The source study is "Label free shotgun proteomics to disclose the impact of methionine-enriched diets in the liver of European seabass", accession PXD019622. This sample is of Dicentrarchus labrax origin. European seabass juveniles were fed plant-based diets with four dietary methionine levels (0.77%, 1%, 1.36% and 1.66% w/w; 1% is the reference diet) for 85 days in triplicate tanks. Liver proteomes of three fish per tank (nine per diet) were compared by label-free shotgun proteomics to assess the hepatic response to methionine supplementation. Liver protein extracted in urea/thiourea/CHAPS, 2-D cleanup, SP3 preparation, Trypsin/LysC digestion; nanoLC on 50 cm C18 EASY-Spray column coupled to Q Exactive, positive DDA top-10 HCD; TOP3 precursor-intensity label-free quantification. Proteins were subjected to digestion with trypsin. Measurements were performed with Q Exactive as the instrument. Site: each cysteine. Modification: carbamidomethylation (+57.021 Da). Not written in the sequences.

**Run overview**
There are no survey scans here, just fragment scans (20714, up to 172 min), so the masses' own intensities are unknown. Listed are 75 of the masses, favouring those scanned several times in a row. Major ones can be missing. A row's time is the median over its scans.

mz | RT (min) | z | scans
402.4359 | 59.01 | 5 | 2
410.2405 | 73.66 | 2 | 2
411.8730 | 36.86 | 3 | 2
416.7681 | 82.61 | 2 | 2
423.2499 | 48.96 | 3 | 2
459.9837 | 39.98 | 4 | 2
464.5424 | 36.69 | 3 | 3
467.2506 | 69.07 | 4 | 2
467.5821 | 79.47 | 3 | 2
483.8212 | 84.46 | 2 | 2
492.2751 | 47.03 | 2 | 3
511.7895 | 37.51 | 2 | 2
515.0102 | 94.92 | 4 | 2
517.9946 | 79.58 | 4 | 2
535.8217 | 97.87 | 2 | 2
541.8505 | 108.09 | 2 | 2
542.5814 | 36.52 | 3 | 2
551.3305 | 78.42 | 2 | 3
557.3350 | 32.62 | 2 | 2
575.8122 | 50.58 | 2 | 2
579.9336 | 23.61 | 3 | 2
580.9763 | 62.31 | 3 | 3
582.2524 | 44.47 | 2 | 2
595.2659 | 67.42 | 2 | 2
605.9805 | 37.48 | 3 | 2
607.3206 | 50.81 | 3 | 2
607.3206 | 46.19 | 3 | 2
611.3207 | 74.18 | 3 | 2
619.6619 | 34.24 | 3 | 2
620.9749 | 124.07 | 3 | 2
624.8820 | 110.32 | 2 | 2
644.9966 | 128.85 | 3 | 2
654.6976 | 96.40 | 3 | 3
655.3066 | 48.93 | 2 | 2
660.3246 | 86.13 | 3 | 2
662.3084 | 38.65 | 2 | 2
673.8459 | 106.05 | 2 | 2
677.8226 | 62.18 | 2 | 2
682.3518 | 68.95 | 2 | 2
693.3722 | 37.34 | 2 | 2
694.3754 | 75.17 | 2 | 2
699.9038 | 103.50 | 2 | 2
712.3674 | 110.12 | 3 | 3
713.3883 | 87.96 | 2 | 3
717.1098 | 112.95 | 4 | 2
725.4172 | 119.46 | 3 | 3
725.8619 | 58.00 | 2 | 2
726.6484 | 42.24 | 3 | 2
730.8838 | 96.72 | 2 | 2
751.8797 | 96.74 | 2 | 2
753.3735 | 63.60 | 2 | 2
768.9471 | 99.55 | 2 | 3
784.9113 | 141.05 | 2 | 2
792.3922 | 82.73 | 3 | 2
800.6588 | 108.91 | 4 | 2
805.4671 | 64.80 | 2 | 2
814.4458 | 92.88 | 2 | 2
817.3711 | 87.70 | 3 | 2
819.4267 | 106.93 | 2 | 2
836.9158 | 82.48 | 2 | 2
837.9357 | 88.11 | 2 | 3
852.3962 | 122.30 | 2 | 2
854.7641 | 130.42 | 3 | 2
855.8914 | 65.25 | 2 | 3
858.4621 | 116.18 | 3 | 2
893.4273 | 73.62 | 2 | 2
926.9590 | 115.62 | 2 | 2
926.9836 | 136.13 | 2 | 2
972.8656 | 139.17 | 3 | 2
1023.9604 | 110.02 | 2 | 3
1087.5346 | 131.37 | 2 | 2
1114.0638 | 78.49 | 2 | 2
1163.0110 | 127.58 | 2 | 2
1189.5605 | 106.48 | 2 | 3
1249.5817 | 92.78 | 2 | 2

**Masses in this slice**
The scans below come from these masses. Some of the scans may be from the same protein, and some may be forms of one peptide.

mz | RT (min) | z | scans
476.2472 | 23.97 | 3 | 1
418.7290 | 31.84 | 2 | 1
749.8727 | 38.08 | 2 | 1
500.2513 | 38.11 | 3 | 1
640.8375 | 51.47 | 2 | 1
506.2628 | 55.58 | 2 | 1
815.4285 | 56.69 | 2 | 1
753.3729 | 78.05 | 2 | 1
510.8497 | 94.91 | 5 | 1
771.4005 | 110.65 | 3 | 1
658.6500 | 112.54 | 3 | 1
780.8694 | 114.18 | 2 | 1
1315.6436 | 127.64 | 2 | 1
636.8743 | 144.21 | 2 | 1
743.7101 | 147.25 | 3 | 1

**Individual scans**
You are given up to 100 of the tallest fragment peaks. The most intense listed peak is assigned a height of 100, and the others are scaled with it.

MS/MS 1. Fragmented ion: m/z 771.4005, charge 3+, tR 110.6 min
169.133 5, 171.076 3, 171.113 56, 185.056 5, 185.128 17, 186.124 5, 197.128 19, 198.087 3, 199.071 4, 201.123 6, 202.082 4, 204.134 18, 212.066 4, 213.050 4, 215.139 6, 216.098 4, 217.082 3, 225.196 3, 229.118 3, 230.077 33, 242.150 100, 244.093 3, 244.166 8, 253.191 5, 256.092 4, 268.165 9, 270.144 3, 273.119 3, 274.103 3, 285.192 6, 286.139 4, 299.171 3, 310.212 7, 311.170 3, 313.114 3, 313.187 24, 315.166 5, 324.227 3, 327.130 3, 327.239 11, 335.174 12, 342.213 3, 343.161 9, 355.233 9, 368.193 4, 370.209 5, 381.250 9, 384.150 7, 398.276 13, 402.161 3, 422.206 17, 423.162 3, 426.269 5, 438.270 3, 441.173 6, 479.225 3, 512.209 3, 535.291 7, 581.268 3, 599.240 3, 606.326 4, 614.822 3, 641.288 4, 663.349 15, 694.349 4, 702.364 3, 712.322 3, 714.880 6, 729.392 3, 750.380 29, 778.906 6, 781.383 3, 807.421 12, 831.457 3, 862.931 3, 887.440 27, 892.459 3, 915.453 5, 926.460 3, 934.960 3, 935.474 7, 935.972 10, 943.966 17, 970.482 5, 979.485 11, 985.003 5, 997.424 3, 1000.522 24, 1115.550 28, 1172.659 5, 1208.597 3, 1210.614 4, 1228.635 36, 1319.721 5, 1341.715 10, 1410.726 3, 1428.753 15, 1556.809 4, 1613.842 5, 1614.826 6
Likeliest peptide: GLALAGSEGGASILDLHSGALSMGK (confident)
Fragment matches:
ion	m/z
b2	171.113
int. LA	185.128
y2-H2O	186.124
int. AGS-H2O	198.087
int. SE-H2O	199.071
int. SI	201.123
y2	204.134
int. AGS	216.098
int. SE	217.082
int. LD	229.118
b3	242.150
int. EGG	244.093
int. GSE-H2O	256.092
int. GGAS	273.119
int. GSE	274.103
int. ALAG	313.187
a4	327.239
y3	335.174
b4	355.233
a5	398.276
y4	422.206
b5	426.269
y5	535.291
y6	606.326
y12++	614.822
y7	663.349
y14++	714.880
y8	750.380
y16++	778.906
y17++	807.421
y18-H2O++	862.931
y9	887.440
y19++	915.453
y20-H2O++	934.960
y20++	943.966
y21-H2O++	970.482
y21++	979.485
y10	1000.522
y11	1115.550
y12-H2O	1210.614
y12	1228.635
y13	1341.715
y14	1428.753
y16	1556.809
y17	1613.842

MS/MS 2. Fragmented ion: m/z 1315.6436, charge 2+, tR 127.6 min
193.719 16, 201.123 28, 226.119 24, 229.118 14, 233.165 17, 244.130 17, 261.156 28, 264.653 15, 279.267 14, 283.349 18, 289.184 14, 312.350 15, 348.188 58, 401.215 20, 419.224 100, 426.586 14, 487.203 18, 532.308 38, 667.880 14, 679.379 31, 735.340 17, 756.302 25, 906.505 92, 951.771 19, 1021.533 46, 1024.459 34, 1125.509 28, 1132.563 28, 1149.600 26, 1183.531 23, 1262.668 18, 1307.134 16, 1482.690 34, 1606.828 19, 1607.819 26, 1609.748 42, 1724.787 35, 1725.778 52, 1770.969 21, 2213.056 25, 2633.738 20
Likeliest peptide: DLEEETGLHTGWIQN[+0.9840]GGLFIASNK (confident)
Fragment matches:
ion	m/z
a2	201.123
b2	229.118
y2-NH3	244.130
y2	261.156
y3	348.188
y4-H2O	401.215
y4	419.224
b4	487.203
y5	532.308
y6	679.379
b7-H2O	756.302
y9	906.505
y10	1021.533
b9	1024.459
b10	1125.509
y11-NH3	1132.563
y11	1149.600
y12	1262.668
parent-NH3++	1307.134
y15	1606.828
y15 isotope	1607.819
b14	1609.748
b15	1724.787
b15 isotope	1725.778

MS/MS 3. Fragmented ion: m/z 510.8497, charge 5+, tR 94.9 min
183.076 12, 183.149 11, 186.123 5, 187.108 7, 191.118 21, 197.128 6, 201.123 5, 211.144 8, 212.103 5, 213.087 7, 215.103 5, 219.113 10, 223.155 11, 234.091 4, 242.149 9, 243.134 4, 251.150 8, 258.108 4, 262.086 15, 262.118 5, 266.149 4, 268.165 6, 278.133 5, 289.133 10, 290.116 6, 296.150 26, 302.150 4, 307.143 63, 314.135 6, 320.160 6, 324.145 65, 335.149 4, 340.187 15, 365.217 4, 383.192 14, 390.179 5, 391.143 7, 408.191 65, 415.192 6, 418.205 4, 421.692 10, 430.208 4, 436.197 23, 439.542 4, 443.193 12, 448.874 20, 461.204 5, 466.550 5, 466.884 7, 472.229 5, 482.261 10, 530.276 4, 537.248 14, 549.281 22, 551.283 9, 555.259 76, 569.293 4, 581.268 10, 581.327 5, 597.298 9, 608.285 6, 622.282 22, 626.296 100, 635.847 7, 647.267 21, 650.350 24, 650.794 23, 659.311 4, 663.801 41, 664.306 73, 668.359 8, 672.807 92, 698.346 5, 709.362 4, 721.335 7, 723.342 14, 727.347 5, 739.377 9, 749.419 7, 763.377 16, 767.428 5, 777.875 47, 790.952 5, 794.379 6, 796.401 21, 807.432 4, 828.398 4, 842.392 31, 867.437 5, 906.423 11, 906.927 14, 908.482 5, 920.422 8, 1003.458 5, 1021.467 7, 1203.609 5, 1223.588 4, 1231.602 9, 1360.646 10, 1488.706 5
Likeliest peptide: HWHADLRPDDTPLEAGLAFTCK (confident)
Fragment matches:
ion	m/z
int. PL-CO	183.149
int. AF-CO	191.118
int. PL	211.144
int. PD	213.087
int. AF	219.113
int. TC-CO	234.091
int. AGL	242.149
int. LE	243.134
int. EAG	258.108
int. TC	262.086
y4++	278.133
y2-H2O	289.133
y2-NH3	290.116
a2	296.150
int. AFT-H2O	302.150
y2	307.143
int. DTP	314.135
int. AFT	320.160
b2	324.145
int. PLE	340.187
y3-H2O	390.179
y3	408.191
b10+++	415.192
b3-H2O	443.193
b11+++	448.874
b3	461.204
y4-H2O	537.248
y4	555.259
int. PLEAGL	581.327
y5-H2O	608.285
b10++	622.282
y5	626.296
b5	647.267
b11-H2O++	663.801
b11++	672.807
b12++	721.335
y6	739.377
b13++	777.875
y7	796.401
b14++	842.392
y8	867.437
b16++	906.423
b16++ isotope	906.927

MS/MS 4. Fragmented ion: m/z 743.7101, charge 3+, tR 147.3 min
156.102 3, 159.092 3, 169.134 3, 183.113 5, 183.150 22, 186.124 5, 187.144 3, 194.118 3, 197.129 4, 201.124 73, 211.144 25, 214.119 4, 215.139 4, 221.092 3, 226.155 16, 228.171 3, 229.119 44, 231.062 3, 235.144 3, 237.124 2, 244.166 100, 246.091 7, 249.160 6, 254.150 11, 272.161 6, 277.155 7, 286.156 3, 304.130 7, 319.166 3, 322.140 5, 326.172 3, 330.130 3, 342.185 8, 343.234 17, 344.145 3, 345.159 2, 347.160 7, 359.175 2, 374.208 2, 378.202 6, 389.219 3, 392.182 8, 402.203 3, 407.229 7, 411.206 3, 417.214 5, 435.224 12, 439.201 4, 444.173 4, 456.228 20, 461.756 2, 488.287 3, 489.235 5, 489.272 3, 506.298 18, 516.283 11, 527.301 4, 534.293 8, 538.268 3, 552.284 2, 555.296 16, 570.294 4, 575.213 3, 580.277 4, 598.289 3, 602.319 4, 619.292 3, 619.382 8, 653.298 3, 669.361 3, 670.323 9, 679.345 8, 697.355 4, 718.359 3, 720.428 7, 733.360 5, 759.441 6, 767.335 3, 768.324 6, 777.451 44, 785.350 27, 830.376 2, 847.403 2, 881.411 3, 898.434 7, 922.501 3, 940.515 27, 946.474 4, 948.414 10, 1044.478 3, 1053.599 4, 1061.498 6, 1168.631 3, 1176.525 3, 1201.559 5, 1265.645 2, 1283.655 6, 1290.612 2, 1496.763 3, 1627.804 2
Likeliest peptide: DLYPLMNVDDLYGTLYVPK (confident)
Fragment matches:
ion	m/z
int. VP-CO	169.134
int. PL-CO	183.150
int. NV-CO	186.124
int. TL-CO	187.144
int. VP	197.129
a2	201.124
int. PL	211.144
int. NV	214.119
int. TL	215.139
int. YG	221.092
y2-H2O	226.155
b2	229.119
int. DD	231.062
y2	244.166
int. MN	246.091
int. LY-CO	249.160
int. GTL-H2O	254.150
int. GTL	272.161
int. LY	277.155
int. YGT-H2O	304.130
int. YGT	322.140
int. VDD	330.130
int. PLM	342.185
y3	343.234
int. DDL	344.145
int. MNV	345.159
int. LMN	359.175
int. LYP	374.208
int. TLY	378.202
b3	392.182
int. LYGT	435.224
int. NVDD	444.173
int. PLMN	456.228
y8-H2O++	461.756
y4-H2O	488.287
b4	489.235
y4-NH3	489.272
y4	506.298
y9++	527.301
int. PLMNV	555.296
b5	602.319
y5	619.382
int. PLMNVD	670.323
y6	720.428
b6	733.360
y7-H2O	759.441
y7	777.451
b7-NH3	830.376
b7	847.403
y8-H2O	922.501
y8	940.515
b8	946.474
b9-NH3	1044.478
y9	1053.599
b9	1061.498
y10	1168.631
b10	1176.525
y11-H2O	1265.645
y11	1283.655
y13	1496.763
y14	1627.804

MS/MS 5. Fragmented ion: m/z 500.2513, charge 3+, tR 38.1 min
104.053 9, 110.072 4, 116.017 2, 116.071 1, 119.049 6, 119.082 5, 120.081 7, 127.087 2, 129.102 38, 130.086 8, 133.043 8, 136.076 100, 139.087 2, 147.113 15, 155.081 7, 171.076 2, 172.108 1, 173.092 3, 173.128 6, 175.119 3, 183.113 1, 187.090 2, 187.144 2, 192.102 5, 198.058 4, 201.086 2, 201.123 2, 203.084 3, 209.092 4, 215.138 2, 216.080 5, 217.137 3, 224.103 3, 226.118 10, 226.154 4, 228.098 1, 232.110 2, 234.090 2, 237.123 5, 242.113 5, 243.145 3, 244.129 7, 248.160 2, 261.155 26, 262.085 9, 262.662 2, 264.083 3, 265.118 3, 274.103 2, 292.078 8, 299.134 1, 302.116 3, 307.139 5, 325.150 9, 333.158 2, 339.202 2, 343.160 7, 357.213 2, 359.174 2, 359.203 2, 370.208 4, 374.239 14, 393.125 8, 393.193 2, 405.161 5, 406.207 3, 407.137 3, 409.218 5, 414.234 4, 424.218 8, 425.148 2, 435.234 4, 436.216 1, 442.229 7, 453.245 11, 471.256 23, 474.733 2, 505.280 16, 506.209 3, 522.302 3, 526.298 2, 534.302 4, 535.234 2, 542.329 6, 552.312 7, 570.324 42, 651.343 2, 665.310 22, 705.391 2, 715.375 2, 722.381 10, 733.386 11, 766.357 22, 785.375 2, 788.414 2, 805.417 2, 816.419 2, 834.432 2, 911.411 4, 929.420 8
Likeliest peptide: KPGSTVYTCMLNK (confident)
Fragment matches:
ion	m/z
imm. M	104.053
int. PG-CO	127.087
y1-H2O	129.102
y1-NH3	130.086
imm. C(cam)	133.043
imm. Y	136.076
y1	147.113
int. PG	155.081
int. TV-CO	173.128
int. TV-H2O	183.113
int. TV	201.123
int. PGS-H2O	224.103
b2	226.154
int. TC-CO	234.090
int. YT-CO	237.123
int. PGS	242.113
y2-H2O	243.145
y2-NH3	244.129
y2	261.155
int. TC	262.085
int. CM-CO	264.083
int. YT	265.118
int. CM	292.078
y5++	333.158
int. PGST	343.160
y3-NH3	357.213
int. MLN	359.174
b4	370.208
y3	374.239
int. TCM	393.125
int. CML	405.161
int. YTC-H2O	407.137
int. YTC	425.148
int. PGSTV	442.229
b5-H2O	453.245
b5	471.256
y4	505.280
int. TCML	506.209
a6	542.329
b6-H2O	552.312
b6	570.324
y5	665.310
a7	705.391
b7-H2O	715.375
b7	733.386
y6	766.357
b8-H2O	816.419
b8	834.432
y7-H2O	911.411
y7	929.420

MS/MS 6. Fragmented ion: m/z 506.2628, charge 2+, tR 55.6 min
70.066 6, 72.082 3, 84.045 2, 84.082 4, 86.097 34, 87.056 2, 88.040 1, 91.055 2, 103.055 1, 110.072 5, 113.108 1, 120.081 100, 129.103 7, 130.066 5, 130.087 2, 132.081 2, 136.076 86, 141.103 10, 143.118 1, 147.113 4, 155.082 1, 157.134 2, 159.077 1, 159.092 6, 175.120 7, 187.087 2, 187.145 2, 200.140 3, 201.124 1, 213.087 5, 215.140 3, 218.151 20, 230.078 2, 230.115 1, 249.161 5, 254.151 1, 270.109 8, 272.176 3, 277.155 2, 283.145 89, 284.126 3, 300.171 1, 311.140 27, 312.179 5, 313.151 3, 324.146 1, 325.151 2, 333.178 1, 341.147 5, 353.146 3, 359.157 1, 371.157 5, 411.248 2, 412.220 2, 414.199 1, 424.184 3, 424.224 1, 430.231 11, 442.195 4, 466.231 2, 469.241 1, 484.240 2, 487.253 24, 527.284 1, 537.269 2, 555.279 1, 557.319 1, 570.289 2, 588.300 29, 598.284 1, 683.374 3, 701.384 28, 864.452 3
Likeliest peptide: FYLTGPDAK (confident)
Fragment matches:
ion	m/z
imm. P	70.066
imm. K-NH3	84.082
imm. L/I	86.097
imm. D	88.040
imm. F	120.081
y1-H2O	129.103
y1-NH3	130.087
imm. Y	136.076
y1	147.113
int. GP	155.082
int. TG	159.077
int. LT-CO	187.145
y2-H2O	200.140
y2-NH3	201.124
int. PD	213.087
int. LT	215.140
y2	218.151
int. YL-CO	249.161
int. GPD	270.109
int. YL	277.155
a2	283.145
int. PDA	284.126
b2	311.140
y3	333.178
int. GPDA	341.147
int. TGPD	371.157
y4-H2O	412.220
b3	424.224
y4	430.231
y5-H2O	469.241
y5	487.253
y6-H2O	570.289
y6	588.300
y7-H2O	683.374
y7	701.384
y8	864.452

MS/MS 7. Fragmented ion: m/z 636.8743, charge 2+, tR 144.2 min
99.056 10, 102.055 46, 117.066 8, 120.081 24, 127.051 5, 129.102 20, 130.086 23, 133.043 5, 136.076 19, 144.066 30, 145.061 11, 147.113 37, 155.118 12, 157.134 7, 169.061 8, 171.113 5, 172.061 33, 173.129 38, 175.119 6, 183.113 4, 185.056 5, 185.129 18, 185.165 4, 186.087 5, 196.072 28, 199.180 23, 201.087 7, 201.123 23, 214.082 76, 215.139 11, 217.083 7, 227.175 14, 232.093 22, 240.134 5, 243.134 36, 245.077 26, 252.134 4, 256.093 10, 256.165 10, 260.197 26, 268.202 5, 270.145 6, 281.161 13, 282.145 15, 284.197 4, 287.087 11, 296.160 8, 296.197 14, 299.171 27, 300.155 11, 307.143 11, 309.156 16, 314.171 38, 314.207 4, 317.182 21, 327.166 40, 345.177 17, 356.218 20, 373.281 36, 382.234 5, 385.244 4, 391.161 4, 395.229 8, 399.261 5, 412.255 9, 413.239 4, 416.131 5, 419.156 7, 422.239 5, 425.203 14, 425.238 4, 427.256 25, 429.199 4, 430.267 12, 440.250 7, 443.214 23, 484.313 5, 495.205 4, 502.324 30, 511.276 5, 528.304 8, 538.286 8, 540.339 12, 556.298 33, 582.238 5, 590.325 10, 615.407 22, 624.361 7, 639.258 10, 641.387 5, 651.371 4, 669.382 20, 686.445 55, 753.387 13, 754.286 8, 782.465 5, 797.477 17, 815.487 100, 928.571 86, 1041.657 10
Likeliest peptide: GSSLLEALELLK (confident)
Fragment matches:
ion	m/z
imm. E	102.055
a2	117.066
b2-H2O	127.051
y1-H2O	129.102
y1-NH3	130.086
b2	145.061
y1	147.113
b3-H2O	214.082
b3	232.093
y2	260.197
int. LEA-H2O	296.160
int. SLL-H2O	296.197
int. LEA	314.171
int. SLL	314.207
a4	317.182
b4-H2O	327.166
b4	345.177
int. LLE	356.218
y3	373.281
int. LLEA	427.256
b5-H2O	440.250
int. EALE	443.214
y4-H2O	484.313
y4	502.324
y5	615.407
y6	686.445
y7-H2O	797.477
y7	815.487
y8	928.571
y9	1041.657

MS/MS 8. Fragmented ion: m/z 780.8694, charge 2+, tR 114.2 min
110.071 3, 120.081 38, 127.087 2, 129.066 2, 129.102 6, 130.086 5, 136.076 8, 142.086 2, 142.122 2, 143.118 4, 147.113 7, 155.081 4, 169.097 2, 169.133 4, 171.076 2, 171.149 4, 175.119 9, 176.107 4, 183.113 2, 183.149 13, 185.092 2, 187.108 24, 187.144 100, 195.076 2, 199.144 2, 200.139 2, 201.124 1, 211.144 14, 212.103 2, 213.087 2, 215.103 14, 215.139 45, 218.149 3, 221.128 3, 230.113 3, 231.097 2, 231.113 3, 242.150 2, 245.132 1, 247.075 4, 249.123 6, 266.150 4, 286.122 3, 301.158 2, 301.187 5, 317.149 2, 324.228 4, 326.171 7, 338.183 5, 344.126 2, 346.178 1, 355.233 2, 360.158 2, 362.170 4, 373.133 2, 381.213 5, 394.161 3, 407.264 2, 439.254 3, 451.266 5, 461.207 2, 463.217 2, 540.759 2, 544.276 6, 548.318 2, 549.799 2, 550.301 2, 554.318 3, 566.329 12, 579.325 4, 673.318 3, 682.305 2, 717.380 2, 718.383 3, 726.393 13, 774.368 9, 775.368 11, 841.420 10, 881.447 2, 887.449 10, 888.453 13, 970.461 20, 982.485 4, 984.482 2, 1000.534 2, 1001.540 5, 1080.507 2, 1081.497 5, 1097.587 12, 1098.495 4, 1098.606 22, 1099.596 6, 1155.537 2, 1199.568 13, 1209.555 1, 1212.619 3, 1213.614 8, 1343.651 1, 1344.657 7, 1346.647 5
Likeliest peptide: DVFTQEDFQLYR (confident)
Fragment matches:
ion	m/z
imm. F	120.081
imm. Y	136.076
y1	175.119
a2	187.108
b2	215.103
y2	338.183
b3	362.170
int. QED	373.133
y3	451.266
b4	463.217
y8-H2O++	540.759
y4	579.325
y5	726.393
y6	841.420
y7	970.461
y8-H2O	1080.507
y8-NH3	1081.497
y9	1199.568
y10	1346.647

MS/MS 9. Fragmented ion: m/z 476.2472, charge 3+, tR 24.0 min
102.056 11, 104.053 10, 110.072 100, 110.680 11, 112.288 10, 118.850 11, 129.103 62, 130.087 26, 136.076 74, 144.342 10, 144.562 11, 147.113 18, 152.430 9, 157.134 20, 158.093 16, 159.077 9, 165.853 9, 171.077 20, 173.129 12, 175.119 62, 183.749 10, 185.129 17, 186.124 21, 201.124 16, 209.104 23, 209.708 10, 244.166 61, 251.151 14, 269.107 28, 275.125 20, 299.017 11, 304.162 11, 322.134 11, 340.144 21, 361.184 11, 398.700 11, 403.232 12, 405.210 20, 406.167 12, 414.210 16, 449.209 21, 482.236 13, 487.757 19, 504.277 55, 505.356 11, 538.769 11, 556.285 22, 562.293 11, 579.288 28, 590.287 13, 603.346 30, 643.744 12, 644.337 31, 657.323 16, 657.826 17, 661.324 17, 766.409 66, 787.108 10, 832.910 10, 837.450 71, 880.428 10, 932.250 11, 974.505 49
Likeliest peptide: IAMHHAYVVTER (confident)
Fragment matches:
ion	m/z
imm. E	102.056
imm. M	104.053
imm. H	110.072
imm. Y	136.076
a2	157.134
y1-NH3	158.093
int. VT-CO	173.129
y1	175.119
b2	185.129
int. VT	201.124
int. HA	209.104
int. MH	269.107
int. HH	275.125
y2	304.162
int. AMH	340.144
y3	405.210
int. MHH	406.167
y8++	487.757
y4	504.277
y9++	556.285
b10++	562.293
b5	590.287
y5	603.346
y11++	657.323
y11++ isotope	657.826
b6	661.324
y6	766.409
y7	837.450
y8	974.505

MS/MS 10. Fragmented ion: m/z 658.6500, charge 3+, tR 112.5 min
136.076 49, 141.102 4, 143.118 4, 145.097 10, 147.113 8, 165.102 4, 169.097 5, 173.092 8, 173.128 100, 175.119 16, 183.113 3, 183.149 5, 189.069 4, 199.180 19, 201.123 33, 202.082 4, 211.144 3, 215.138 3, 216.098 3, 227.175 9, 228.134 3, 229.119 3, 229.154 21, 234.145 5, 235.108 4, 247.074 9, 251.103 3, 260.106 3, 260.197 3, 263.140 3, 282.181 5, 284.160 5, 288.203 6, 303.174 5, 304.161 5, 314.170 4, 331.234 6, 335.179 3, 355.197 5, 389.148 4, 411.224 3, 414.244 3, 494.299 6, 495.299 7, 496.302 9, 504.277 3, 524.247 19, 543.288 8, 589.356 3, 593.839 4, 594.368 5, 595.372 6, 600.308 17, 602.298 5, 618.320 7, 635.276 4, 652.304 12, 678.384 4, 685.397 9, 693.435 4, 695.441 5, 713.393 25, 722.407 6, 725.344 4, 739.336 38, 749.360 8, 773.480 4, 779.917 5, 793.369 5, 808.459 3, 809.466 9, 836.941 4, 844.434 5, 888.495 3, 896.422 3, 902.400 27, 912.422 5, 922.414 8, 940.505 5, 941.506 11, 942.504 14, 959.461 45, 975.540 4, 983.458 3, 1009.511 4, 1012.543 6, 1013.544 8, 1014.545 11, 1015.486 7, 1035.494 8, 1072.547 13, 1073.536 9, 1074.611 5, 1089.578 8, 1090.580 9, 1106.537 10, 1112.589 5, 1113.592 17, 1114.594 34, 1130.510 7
Likeliest peptide: RSGLEGLMDLYSQGYER (confident)
Fragment matches:
ion	m/z
imm. Y	136.076
y1	175.119
b5-H2O++	263.140
y2	304.161
b4	414.244
y4	524.247
b5	543.288
b6	600.308
y5-NH3	635.276
y5	652.304
a7	685.397
b7	713.393
y6	739.336
b8	844.434
y7	902.400
b9	959.461
y8	1015.486
b10	1072.547
y9	1130.510

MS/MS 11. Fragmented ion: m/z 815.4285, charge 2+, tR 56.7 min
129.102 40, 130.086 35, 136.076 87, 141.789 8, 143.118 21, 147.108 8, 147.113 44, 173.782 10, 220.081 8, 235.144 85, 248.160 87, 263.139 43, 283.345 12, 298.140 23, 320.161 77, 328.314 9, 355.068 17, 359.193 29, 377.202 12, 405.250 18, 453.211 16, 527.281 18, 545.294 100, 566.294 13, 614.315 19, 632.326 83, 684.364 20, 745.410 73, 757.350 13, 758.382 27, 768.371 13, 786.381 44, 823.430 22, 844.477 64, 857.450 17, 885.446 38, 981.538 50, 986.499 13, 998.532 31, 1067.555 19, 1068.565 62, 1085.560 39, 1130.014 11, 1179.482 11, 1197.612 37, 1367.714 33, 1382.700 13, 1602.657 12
Likeliest peptide: VYGIESHVLSPAETK (confident)
Fragment matches:
ion	m/z
y1-H2O	129.102
y1-NH3	130.086
imm. Y	136.076
y1	147.113
a2	235.144
y2	248.160
b2	263.139
int. PAE	298.140
b3	320.161
y3-H2O	359.193
y3	377.202
int. ESHV	453.211
y5-H2O	527.281
y5	545.294
y6-H2O	614.315
y6	632.326
y13++	684.364
y7	745.410
a7	758.382
b7-H2O	768.371
b7	786.381
y8	844.477
a8	857.450
b8	885.446
y9	981.538
b9	998.532
b10-H2O	1067.555
y10	1068.565
b10	1085.560
y11	1197.612
y13	1367.714
b13	1382.700

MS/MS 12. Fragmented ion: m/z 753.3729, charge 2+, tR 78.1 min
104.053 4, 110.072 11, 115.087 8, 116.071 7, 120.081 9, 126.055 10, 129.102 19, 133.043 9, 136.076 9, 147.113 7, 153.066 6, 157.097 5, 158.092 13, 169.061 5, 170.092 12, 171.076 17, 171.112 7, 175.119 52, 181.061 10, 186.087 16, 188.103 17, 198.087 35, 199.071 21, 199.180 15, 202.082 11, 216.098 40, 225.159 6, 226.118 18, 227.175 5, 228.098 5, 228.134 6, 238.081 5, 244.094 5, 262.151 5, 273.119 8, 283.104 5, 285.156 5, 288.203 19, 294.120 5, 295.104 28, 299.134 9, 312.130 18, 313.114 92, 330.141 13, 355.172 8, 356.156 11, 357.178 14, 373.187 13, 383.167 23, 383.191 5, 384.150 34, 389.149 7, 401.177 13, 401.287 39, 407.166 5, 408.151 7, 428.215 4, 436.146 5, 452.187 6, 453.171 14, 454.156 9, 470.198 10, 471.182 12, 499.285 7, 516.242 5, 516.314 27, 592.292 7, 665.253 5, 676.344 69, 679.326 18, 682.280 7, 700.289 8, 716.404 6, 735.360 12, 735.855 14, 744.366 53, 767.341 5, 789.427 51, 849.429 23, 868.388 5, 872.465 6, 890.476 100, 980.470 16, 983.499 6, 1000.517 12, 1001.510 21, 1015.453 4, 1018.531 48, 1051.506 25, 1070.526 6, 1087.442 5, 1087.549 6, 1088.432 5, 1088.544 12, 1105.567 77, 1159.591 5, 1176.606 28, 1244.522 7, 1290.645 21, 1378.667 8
Likeliest peptide: QSNASQTLCDIIR (confident)
Fragment matches:
ion	m/z
imm. C(cam)	133.043
y1-NH3	158.092
y1	175.119
int. NA	186.087
a2	188.103
b2-H2O	198.087
b2-NH3	199.071
int. II-CO	199.180
int. SN	202.082
b2	216.098
int. II	227.175
int. SNA	273.119
y2	288.203
b3-H2O	312.130
b3-NH3	313.114
b3	330.141
b4-H2O	383.167
b4-NH3	384.150
int. LCD	389.149
b4	401.177
y3	401.287
b5-H2O	470.198
b5-NH3	471.182
y4-NH3	499.285
y4	516.314
y5	676.344
b7-NH3	700.289
parent-H2O++	744.366
y6	789.427
y7-H2O	872.465
y7	890.476
y8-H2O	1000.517
y8-NH3	1001.510
y8	1018.531
b10-H2O	1087.442
y9-H2O	1087.549
b10-NH3	1088.432
y9-NH3	1088.544
y9	1105.567
y10	1176.606
y11	1290.645

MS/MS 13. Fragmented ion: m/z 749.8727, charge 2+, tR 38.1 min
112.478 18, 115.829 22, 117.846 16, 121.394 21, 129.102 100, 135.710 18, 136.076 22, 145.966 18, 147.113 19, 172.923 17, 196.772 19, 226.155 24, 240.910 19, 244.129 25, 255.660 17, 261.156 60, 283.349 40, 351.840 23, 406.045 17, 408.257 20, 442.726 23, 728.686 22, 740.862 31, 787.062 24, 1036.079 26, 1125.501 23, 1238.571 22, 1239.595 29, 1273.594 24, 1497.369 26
The same neutral mass as scan 5, at another charge and at about the same time. Shared peaks include scan 5's b2, y1 and y2.
Likeliest peptide: KPGSTVYTCMLNK (probable)
Fragment matches:
ion	m/z
y1-H2O	129.102
imm. Y	136.076
y1	147.113
b2	226.155
y2-NH3	244.129
y2	261.156
parent-H2O++	740.862
b10	1125.501
y11	1273.594

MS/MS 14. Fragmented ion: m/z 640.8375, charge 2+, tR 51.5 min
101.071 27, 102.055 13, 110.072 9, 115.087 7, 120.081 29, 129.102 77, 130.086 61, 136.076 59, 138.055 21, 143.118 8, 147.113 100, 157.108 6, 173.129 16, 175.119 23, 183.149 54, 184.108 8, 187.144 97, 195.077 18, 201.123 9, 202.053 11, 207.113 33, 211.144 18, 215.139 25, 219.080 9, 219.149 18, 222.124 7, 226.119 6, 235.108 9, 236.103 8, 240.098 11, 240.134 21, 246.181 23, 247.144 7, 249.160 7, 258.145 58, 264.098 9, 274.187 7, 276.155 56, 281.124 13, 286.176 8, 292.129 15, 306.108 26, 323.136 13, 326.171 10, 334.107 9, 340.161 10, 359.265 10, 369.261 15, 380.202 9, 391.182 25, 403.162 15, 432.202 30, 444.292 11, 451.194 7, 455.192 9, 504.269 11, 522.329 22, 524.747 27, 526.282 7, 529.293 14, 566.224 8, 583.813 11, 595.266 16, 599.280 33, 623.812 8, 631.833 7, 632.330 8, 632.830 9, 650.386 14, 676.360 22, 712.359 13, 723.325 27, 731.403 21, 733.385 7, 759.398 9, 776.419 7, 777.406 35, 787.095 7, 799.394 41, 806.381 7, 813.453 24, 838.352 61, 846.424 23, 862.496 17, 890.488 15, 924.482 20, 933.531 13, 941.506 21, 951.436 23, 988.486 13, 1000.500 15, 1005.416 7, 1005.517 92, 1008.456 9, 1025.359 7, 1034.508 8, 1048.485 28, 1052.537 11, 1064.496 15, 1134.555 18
Likeliest peptide: RIVCFTIDEK (confident)
Fragment matches:
ion	m/z
imm. E	102.055
imm. F	120.081
y1-H2O	129.102
y1-NH3	130.086
y1	147.113
y2-H2O	258.145
y2	276.155
b3	369.261
b6-H2O++	380.202
y3	391.182
y4	504.269
b4	529.293
parent-H2O++	631.833
parent-H2O++ isotope	632.330
parent-H2O++ 2nd isotope	632.830
b5	676.360
b6-H2O	759.398
b6	777.406
a7	862.496
b7	890.488
b8-NH3	988.486
b8	1005.517
b9	1134.555
Apparently also in the isolation window: AYPIDQYPCR [z=2] - y1 175.119, b2 235.108, y3 432.202, y4 595.266, y5 723.325, y6 838.352, y7 951.436, y8 1048.485

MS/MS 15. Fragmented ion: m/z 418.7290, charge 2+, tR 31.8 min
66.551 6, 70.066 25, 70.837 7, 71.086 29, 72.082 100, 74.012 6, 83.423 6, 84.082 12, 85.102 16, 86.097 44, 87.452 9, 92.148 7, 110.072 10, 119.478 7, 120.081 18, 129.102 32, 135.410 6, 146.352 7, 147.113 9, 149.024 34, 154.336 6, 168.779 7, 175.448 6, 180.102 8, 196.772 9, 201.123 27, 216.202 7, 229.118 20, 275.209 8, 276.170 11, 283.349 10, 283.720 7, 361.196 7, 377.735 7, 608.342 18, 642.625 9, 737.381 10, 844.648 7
Likeliest peptide: IDFEGKK (unlikely)
Fragment matches:
ion	m/z
imm. K-NH3	84.082
imm. L/I	86.097
imm. F	120.081
y1-H2O	129.102
y1	147.113
a2	201.123
b2	229.118
y2	275.209
y5	608.342

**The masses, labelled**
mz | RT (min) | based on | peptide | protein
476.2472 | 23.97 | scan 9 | IAMHHAYVVTER | sardh
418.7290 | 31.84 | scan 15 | IDFEGKK (only a guess) | cab39, if the peptide is right
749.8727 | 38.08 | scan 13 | KPGSTVYTCMLNK | sardh
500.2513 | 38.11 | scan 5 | KPGSTVYTCMLNK | sardh
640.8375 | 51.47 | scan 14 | RIVCFTIDEK | sardh
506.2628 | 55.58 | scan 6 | FYLTGPDAK | sardh
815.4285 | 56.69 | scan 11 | VYGIESHVLSPAETK | sardh
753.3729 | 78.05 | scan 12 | QSNASQTLCDIIR | ppp6r2a
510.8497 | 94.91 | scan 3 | HWHADLRPDDTPLEAGLAFTCK | sardh
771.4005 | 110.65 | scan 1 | GLALAGSEGGASILDLHSGALSMGK | ogfod3
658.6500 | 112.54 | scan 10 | RSGLEGLMDLYSQGYER | ppp6r2a
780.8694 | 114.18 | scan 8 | DVFTQEDFQLYR | ogfod3
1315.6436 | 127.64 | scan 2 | DLEEETGLHTGWIQN[+0.9840]GGLFIASNK | sardh
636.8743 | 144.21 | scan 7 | GSSLLEALELLK | tcn2
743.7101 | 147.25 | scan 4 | DLYPLMNVDDLYGTLYVPK | sardh

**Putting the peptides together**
- Scans 1 and 8: 2 peptides of 2-oxoglutarate and iron dependent oxygenase domain containing 3 (ogfod3, E6ZGI8). These scans cover residues 129-153 and 168-179 of its 321 residues.
- Scans 2, 3, 4, 5, 6, 9, 11, 13 and 14: 8 peptides of Sarcosine dehydrogenase, mitochondrial (sardh, A0A8C4IHZ6). These scans cover residues 133-156, 171-204, 286-297, 576-584, 598-610, 776-797 and 821-830 of its 916 residues.
- Scans 10 and 12: 2 peptides of Protein phosphatase 6 regulatory subunit 2 (ppp6r2a, A0A8P4KSE6). These scans cover residues 208-220 and 280-296 of its 897 residues.